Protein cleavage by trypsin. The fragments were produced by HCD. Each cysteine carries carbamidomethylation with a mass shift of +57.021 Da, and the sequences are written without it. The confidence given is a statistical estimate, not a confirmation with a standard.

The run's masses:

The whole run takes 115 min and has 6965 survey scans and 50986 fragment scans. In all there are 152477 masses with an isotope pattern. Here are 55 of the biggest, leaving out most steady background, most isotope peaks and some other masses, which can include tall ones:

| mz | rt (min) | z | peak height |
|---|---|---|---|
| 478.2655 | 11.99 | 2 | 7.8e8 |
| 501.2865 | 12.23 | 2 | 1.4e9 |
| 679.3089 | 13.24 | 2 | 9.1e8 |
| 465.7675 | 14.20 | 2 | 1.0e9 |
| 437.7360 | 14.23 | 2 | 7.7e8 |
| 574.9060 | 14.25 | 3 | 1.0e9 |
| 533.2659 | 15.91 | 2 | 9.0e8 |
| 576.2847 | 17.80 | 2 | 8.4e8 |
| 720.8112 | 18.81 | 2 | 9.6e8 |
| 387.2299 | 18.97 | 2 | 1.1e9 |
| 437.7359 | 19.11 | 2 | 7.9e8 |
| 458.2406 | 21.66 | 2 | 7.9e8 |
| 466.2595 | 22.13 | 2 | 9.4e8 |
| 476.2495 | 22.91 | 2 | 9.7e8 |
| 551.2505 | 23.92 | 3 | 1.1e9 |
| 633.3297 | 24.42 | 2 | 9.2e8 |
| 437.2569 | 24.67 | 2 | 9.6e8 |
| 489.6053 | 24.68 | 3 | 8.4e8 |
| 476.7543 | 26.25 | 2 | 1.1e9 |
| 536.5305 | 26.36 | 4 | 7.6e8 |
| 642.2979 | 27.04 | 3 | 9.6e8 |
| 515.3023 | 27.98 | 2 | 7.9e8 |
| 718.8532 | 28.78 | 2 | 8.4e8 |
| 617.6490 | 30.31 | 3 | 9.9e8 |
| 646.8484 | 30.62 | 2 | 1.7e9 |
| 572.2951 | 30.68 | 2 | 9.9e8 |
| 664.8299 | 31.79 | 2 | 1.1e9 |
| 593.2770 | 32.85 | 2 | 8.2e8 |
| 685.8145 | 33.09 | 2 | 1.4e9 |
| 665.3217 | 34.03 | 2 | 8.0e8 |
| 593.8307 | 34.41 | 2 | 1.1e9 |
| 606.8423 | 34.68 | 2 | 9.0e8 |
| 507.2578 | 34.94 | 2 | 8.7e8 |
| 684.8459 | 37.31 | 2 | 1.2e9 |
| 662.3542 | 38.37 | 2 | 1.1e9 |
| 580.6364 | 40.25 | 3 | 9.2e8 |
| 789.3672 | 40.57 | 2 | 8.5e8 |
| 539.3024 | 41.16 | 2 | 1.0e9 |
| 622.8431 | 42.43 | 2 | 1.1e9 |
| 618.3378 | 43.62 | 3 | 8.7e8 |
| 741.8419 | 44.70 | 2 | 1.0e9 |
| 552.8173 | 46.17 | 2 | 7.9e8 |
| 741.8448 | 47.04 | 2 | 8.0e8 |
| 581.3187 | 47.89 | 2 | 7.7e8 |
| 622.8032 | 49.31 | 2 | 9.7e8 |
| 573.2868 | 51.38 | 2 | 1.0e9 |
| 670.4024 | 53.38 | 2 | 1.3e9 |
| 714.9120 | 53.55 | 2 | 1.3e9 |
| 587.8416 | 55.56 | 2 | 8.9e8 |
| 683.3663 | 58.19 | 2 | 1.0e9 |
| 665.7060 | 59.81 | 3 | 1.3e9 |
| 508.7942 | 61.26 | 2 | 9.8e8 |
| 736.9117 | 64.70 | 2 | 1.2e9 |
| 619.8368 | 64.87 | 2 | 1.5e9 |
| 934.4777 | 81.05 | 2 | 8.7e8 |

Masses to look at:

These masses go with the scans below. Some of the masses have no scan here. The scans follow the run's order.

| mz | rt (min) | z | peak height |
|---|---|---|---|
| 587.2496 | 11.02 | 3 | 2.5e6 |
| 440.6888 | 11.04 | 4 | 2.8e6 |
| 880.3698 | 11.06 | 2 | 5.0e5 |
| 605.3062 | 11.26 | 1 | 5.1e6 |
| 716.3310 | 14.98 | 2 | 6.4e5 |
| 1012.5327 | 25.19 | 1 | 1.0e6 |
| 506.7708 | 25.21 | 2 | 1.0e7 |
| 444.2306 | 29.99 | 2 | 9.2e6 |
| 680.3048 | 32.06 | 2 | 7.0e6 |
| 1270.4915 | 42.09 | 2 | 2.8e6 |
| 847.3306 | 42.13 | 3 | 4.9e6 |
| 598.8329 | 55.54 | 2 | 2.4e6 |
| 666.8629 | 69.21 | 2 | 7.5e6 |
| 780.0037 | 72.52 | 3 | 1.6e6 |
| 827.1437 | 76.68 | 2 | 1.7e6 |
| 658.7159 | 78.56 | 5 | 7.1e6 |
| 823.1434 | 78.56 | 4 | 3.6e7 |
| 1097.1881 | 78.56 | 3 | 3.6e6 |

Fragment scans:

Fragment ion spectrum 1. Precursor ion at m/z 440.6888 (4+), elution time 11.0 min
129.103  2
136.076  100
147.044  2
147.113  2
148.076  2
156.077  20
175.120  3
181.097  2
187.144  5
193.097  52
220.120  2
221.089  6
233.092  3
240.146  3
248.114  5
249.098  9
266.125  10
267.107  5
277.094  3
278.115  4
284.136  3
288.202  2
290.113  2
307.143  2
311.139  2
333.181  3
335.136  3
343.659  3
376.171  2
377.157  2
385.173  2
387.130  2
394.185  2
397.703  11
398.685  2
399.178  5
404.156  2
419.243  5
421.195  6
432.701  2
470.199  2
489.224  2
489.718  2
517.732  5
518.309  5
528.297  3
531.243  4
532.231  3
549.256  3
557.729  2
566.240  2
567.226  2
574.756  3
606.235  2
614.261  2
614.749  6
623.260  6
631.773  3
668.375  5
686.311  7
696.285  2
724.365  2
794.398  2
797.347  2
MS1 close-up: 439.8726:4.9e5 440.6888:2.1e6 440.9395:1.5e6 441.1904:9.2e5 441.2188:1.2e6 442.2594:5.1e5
Peaks accounted for: imm. Y at 136.08; y(1) at 156.08; a(2) at 193.10; b(2) at 221.09; y(2)-H2O at 266.13; y(2)-NH3 at 267.11; b(3) at 278.12; y(2) at 284.14; a(4) at 307.14; b(4) at 335.14; y(5) 2+ at 343.66; int. QHQ at 394.19; y(6)-NH3 2+ at 399.18; y(3) at 421.20; y(7) 2+ at 489.22; y(8) 2+ at 517.73; y(4)-H2O at 531.24; y(4)-NH3 at 532.23; y(4) at 549.26; y(9)-NH3 2+ at 566.24; y(9) 2+ at 574.76; y(10)-NH3 2+ at 623.26; y(10) 2+ at 631.77; y(5) at 686.31; y(6)-NH3 at 797.35
Leading candidate: GYGGYNNGYQHQHQH
Probability correct: 99%

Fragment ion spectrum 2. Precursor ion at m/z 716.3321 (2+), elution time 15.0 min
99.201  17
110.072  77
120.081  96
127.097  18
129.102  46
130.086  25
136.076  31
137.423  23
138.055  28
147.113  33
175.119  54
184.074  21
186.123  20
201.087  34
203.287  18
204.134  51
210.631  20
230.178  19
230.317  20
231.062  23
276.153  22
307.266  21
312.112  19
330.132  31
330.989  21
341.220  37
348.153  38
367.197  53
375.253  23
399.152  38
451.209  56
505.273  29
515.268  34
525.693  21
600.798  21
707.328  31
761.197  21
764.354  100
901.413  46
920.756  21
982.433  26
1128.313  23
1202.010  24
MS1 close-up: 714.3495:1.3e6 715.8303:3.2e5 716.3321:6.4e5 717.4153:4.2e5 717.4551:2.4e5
Peaks accounted for: imm. H at 110.07; y(1) at 175.12; b(2) at 231.06; b(3) at 330.13; b(4)-H2O at 399.15; y(9) 2+ at 451.21; y(5) at 505.27; y(12) 2+ at 600.80; y(7) at 707.33; y(8) at 764.35; y(9) at 901.41
Leading candidate: DDVSLHGSDATSAR via the M+1 peak
Probability correct: 99%

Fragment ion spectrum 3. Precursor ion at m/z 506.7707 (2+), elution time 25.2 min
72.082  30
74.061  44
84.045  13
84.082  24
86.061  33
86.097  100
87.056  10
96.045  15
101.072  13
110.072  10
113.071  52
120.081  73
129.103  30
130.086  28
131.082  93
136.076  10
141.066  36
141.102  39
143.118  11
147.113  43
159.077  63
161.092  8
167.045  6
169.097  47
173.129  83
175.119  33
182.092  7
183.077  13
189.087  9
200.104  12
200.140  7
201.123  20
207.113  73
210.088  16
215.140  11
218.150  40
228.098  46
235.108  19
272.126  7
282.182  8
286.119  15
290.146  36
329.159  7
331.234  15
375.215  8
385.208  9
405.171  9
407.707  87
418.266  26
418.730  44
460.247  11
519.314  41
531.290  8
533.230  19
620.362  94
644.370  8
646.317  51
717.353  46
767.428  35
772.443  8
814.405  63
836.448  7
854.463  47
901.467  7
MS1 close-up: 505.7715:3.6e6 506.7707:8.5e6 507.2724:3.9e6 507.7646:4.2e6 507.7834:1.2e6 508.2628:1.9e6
Peaks accounted for: imm. T at 74.06; imm. K-NH3 at 84.08; imm. L/I at 86.10; imm. F at 120.08; y(1)-H2O at 129.10; y(1)-NH3 at 130.09; a(2) at 131.08; b(2)-H2O at 141.07; y(1) at 147.11; b(2) at 159.08; int. TS-CO at 161.09; int. TS at 189.09; y(2)-H2O at 200.14; y(2)-NH3 at 201.12; int. SF-CO at 207.11; y(2) at 218.15; b(3)-H2O at 228.10; int. SF at 235.11; y(3) at 331.23; y(7)-H2O 2+ at 375.22; y(4) at 418.27; y(8)-H2O 2+ at 418.73; y(5) at 519.31; y(6) at 620.36; y(7) at 767.43; y(8)-H2O at 836.45; y(8) at 854.46
Leading candidate: GTSFTTSLAK
Probability correct: 99%

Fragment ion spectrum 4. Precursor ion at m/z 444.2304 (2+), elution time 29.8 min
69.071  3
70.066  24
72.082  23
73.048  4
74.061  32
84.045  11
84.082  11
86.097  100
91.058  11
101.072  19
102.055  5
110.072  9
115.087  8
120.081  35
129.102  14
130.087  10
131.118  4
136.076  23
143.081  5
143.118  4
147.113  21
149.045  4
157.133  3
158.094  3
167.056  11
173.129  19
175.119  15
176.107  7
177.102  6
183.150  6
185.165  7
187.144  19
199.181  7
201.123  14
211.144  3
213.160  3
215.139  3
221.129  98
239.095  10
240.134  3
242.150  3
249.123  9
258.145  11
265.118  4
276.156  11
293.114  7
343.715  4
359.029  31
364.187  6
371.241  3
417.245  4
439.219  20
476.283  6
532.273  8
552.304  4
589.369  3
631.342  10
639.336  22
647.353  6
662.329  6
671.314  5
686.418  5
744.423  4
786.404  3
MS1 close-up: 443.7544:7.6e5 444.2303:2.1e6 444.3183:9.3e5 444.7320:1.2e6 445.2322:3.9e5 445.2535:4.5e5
Peaks accounted for: a(1) at 74.06; imm. E-H2O at 84.05; imm. K-NH3 at 84.08; imm. L/I at 86.10; imm. E at 102.06; imm. F at 120.08; y(1)-H2O at 129.10; y(1)-NH3 at 130.09; imm. Y at 136.08; y(1) at 147.11; a(2) at 221.13; b(2) at 249.12; int. EY-CO at 265.12; int. EY at 293.11; y(4) at 552.30; y(5) at 639.34; y(6) at 786.40
Leading candidate: TFSEYLK
Probability correct: 95%

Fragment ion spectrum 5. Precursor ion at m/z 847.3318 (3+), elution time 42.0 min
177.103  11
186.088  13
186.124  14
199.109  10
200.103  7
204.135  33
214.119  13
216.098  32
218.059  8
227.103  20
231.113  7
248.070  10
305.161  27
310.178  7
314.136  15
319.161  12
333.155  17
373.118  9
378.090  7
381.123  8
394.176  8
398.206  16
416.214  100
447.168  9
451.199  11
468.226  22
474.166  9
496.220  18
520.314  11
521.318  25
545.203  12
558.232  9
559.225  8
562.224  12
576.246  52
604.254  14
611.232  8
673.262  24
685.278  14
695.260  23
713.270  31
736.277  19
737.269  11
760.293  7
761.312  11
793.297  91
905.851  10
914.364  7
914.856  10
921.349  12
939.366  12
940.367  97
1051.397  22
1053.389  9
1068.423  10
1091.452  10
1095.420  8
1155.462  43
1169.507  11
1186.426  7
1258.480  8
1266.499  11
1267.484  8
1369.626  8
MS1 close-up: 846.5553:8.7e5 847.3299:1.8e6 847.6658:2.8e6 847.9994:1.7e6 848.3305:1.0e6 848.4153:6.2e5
Peaks accounted for: b(3) at 186.09; y(2)-H2O at 186.12; int. PE-CO at 199.11; int. AQ at 200.10; y(2) at 204.14; int. QS at 216.10; int. GC at 218.06; int. PE at 227.10; int. SC at 248.07; a(4) at 305.16; int. PES at 314.14; y(3) at 319.16; b(4) at 333.16; int. CPD at 373.12; int. GCC at 378.09; int. YGC at 381.12; y(4)-H2O at 398.21; y(4) at 416.21; int. SCAQ at 447.17; a(5) at 468.23; int. CPES at 474.17; b(5) at 496.22; int. PESCA at 545.20; y(5)-H2O at 558.23; y(5)-NH3 at 559.23; y(5) at 576.25; int. PESCAQ at 673.26; a(7) at 685.28; b(7)-H2O at 695.26; b(7) at 713.27; y(6) at 736.28; y(7) at 793.30; y(16)-NH3 2+ at 905.85; y(16) 2+ at 914.36; b(9)-H2O at 921.35; b(9) at 939.37; y(8) at 940.37; y(9)-NH3 at 1051.40; y(9) at 1068.42; y(19)-H2O 2+ at 1095.42; y(10) at 1155.46; b(11) at 1186.43; y(11)-NH3 at 1266.50
Leading candidate: GAGFYGCPESCAQSQFGCCPDGK
Probability correct: 99%

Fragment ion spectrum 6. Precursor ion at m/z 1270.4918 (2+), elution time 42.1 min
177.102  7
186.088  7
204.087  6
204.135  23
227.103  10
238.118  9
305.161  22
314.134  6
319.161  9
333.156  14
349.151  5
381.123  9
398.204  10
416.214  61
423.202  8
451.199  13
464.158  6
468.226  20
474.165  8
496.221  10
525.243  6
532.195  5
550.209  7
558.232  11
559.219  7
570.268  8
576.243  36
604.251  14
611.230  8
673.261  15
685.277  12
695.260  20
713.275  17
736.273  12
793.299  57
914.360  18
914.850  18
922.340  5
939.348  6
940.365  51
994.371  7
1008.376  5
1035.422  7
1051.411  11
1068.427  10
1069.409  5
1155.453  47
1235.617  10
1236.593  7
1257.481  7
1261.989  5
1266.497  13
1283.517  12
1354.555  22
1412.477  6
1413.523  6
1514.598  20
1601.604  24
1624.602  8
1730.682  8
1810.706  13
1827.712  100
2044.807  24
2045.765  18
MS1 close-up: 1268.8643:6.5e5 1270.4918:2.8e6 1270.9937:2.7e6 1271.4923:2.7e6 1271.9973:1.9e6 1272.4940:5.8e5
The same neutral mass as scan 5, at another charge and at about the same time. The peaks in common include that scan's y(4), y(5), y(6), y(7), y(8), y(9), y(10) and y(16) 2+.
Peaks accounted for: b(3) at 186.09; y(2) at 204.14; int. PE at 227.10; a(4) at 305.16; int. PES at 314.13; y(3) at 319.16; b(4) at 333.16; int. YGC at 381.12; y(4)-H2O at 398.20; y(4) at 416.21; a(5) at 468.23; int. CPES at 474.17; b(5) at 496.22; y(5)-H2O at 558.23; y(5)-NH3 at 559.22; y(5) at 576.24; int. PESCAQ at 673.26; a(7) at 685.28; b(7)-H2O at 695.26; b(7) at 713.28; y(6) at 736.27; y(7) at 793.30; y(16) 2+ at 914.36; y(8) at 940.37; y(17) 2+ at 994.37; b(10)-H2O at 1008.38; y(9)-NH3 at 1051.41; y(9) at 1068.43; y(10) at 1155.45; b(12) at 1257.48; prec-NH3 2+ at 1261.99; y(11)-NH3 at 1266.50; y(11) at 1283.52; y(12) at 1354.56; y(13) at 1514.60; y(14) at 1601.60; y(15) at 1730.68; y(16)-NH3 at 1810.71; y(16) at 1827.71
Leading candidate: GAGFYGCPESCAQSQFGCCPDGK
Probability correct: 99%

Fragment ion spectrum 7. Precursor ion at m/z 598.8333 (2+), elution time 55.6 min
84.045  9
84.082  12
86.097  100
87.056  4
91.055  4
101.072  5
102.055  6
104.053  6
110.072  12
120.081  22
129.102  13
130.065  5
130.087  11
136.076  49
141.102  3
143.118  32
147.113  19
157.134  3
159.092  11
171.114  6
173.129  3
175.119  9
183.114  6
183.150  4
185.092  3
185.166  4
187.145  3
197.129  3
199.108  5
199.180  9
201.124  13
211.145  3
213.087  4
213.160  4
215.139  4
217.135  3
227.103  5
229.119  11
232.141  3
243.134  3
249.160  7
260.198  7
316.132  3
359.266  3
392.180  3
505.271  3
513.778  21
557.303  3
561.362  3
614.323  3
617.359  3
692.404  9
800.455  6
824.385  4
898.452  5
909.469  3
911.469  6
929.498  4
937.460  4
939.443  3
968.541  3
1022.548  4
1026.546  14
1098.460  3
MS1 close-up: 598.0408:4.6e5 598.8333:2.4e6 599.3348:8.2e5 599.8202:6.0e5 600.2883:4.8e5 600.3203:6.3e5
Peaks accounted for: imm. K-NH3 at 84.08; imm. L/I at 86.10; imm. M at 104.05; y(1)-H2O at 129.10; y(1)-NH3 at 130.09; imm. Y at 136.08; y(1) at 147.11; int. VL-CO at 185.17; a(2) at 201.12; int. VL at 213.16; b(2) at 229.12; y(2) at 260.20; y(3) at 359.27; b(3) at 392.18; b(4) at 505.27; y(5) at 561.36; y(6) at 692.40; b(8) at 937.46; y(8) at 968.54
Leading candidate: LDYIMTTVLK
Probability correct: 99%

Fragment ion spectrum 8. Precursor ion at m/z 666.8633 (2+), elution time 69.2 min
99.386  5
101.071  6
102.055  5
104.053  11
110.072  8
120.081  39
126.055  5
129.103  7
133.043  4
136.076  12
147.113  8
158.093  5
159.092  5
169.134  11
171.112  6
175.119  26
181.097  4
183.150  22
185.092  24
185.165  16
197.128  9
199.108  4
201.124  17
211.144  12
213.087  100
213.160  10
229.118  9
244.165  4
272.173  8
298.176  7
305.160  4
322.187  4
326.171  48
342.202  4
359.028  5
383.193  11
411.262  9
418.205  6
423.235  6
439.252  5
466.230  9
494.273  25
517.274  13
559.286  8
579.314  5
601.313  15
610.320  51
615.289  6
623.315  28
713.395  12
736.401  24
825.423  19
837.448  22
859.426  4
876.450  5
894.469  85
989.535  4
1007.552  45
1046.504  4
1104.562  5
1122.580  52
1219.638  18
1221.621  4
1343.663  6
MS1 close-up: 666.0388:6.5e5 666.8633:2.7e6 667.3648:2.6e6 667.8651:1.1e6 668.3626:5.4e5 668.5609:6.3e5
Peaks accounted for: imm. E at 102.06; imm. F at 120.08; y(1)-NH3 at 158.09; int. LG at 171.11; y(1) at 175.12; a(2) at 183.15; int. PD-CO at 185.09; int. DL-CO at 201.12; b(2) at 211.14; int. PD at 213.09; int. DL at 229.12; a(3) at 298.18; y(2)-NH3 at 305.16; y(2) at 322.19; b(3) at 326.17; int. PDLG at 383.19; a(4) at 411.26; y(3) at 423.24; b(4) at 439.25; y(4) at 494.27; b(6)-H2O at 579.31; y(11)-H2O 2+ at 601.31; y(11) 2+ at 610.32; y(5) at 623.32; y(6) at 736.40; y(7) at 837.45; y(8)-H2O at 876.45; y(8) at 894.47; y(9)-H2O at 989.54; y(9) at 1007.55; y(10)-H2O at 1104.56; y(10) at 1122.58; y(11) at 1219.64
Leading candidate: IPDLGTLEATFR
Probability correct: 99%

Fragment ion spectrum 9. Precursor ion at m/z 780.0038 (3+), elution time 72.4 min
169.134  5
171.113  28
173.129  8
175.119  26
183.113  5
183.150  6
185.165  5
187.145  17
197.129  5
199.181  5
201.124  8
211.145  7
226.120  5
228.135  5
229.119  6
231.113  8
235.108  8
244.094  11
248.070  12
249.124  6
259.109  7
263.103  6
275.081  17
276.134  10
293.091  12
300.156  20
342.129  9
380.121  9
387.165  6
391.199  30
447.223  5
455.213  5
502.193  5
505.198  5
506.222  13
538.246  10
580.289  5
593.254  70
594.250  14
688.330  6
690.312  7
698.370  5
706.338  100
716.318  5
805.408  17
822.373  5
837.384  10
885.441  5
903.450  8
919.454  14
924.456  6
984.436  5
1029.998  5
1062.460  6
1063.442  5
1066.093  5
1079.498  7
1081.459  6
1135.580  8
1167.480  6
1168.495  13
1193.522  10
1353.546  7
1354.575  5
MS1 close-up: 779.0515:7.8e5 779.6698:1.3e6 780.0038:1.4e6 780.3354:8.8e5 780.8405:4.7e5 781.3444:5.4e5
Peaks accounted for: b(2) at 171.11; int. LS-CO at 173.13; y(1) at 175.12; int. LS-H2O at 183.11; int. LS at 201.12; int. VE at 229.12; int. DF-CO at 235.11; int. QD at 244.09; int. DF at 263.10; int. CN at 275.08; int. FQ at 276.13; b(3) at 300.16; y(3) at 391.20; b(4) at 447.22; y(4) at 506.22; y(5) at 593.25; y(6)-H2O at 688.33; b(6) at 690.31; y(6) at 706.34; y(7) at 805.41; b(7) at 837.38; y(8) at 919.45; y(9)-NH3 at 1062.46; y(10) at 1193.52; y(11) at 1353.55
Leading candidate: AVEFQDFFCNCNVLSDTDR via the M+1 peak
Probability correct: 99%

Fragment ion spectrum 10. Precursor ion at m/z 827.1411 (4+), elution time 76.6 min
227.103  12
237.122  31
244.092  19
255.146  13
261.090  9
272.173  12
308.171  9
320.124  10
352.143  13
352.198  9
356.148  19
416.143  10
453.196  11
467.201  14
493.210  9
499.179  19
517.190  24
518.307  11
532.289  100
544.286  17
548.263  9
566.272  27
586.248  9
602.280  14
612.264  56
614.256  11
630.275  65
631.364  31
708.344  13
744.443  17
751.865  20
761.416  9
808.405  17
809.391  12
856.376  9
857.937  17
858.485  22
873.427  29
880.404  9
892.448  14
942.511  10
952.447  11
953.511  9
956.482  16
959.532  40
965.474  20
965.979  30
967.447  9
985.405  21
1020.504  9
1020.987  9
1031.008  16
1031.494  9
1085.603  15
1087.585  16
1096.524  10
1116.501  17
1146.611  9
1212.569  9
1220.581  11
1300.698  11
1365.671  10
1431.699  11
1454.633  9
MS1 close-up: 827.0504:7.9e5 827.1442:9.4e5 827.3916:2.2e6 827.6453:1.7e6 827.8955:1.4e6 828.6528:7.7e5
Peaks accounted for: y(2) at 237.12; int. HVA at 308.17; b(3)-CH4SO at 352.14; int. HTI at 352.20; int. PEE at 356.15; b(3) at 416.14; b(4)-CH4SO at 453.20; int. SNQH at 467.20; b(8) 2+ at 493.21; b(4)-H2O at 499.18; b(4) at 517.19; int. PVLAH at 518.31; y(5) at 544.29; b(5)-CH4SO at 566.27; a(5) at 602.28; b(5)-H2O at 612.26; b(5) at 630.28; b(13) 2+ at 751.87; b(14) 2+ at 808.41; b(7) at 856.38; b(15) 2+ at 857.94; y(8) at 873.43; b(16)-H2O 2+ at 892.45; b(17)-H2O 2+ at 956.48; b(17) 2+ at 965.47; b(17) 2+ isotope at 965.98; b(8) at 985.41; b(18) 2+ at 1031.01; y(10) at 1116.50; b(12) at 1365.67
Leading candidate: M[Oxidation]MHTIPEEPVLAHIVSQMENESNQHVAAF
Probability correct: 50%
Not ruled out: MM[Oxidation]HTIPEEPVLAHIVSQMENESNQHVAAF (confidence 45%)
Positional isomers that this scan does not fully resolve.

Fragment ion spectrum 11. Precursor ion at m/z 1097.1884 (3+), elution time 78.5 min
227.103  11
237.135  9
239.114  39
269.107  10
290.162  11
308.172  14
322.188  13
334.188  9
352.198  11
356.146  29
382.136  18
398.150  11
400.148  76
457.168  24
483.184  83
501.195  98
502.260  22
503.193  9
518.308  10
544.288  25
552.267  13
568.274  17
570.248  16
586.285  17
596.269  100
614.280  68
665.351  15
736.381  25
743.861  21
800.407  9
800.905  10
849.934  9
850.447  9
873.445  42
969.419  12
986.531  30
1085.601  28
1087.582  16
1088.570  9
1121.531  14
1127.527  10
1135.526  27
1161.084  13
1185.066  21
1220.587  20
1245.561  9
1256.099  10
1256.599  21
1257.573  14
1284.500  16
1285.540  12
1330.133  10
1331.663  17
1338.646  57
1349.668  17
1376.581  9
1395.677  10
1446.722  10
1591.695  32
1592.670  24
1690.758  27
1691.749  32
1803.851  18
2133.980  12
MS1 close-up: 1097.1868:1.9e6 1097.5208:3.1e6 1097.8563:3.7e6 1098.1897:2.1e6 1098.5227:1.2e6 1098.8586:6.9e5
Peaks accounted for: int. PE at 227.10; int. HV at 237.14; int. HT at 239.11; int. MH at 269.11; int. HVA at 308.17; int. LAH at 322.19; int. HTI-H2O at 334.19; int. HTI at 352.20; int. PEE at 356.15; b(3)-H2O at 382.14; b(3) at 400.15; b(4)-H2O at 483.18; b(4) at 501.20; int. QMEN at 503.19; int. PVLAH at 518.31; y(5) at 544.29; int. PEEPV at 552.27; a(5) at 586.29; b(5)-H2O at 596.27; b(5) at 614.28; int. PEEPVL at 665.35; b(13) 2+ at 743.86; b(14) 2+ at 800.41; b(14) 2+ isotope at 800.91; b(15) 2+ at 849.93; b(8) at 969.42; b(20)-H2O 2+ at 1135.53; y(21) 2+ at 1161.08; y(11) at 1245.56; y(24)-NH3 2+ at 1330.13; b(12)-H2O at 1331.66; y(24) 2+ at 1338.65; b(12) at 1349.67; y(12) at 1376.58; y(14) at 1591.70; y(15) at 1690.76; y(15) isotope at 1691.75; y(16) at 1803.85
Leading candidate: MMHTIPEEPVLAHIVSQMENESNQHVAAF
Probability correct: 90%

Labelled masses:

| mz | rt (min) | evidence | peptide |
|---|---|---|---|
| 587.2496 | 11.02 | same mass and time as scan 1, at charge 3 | GYGGYNNGYQHQHQH |
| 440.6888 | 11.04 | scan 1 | GYGGYNNGYQHQHQH |
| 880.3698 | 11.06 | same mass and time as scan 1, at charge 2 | GYGGYNNGYQHQHQH |
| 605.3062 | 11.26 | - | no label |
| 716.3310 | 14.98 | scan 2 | DDVSLHGSDATSAR via the M+1 peak |
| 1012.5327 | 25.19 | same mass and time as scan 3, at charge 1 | GTSFTTSLAK |
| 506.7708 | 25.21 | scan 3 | GTSFTTSLAK |
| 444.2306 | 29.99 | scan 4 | TFSEYLK |
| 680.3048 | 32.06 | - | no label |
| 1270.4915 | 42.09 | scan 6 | GAGFYGCPESCAQSQFGCCPDGK |
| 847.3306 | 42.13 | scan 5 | GAGFYGCPESCAQSQFGCCPDGK |
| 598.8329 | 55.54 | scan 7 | LDYIMTTVLK |
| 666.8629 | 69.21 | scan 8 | IPDLGTLEATFR |
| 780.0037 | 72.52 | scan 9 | AVEFQDFFCNCNVLSDTDR via the M+1 peak |
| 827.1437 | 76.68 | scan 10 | M[Oxidation]MHTIPEEPVLAHIVSQMENESNQHVAAF (site uncertain) |
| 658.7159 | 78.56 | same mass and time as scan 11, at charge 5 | MMHTIPEEPVLAHIVSQMENESNQHVAAF |
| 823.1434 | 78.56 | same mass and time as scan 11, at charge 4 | MMHTIPEEPVLAHIVSQMENESNQHVAAF |
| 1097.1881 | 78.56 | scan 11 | MMHTIPEEPVLAHIVSQMENESNQHVAAF |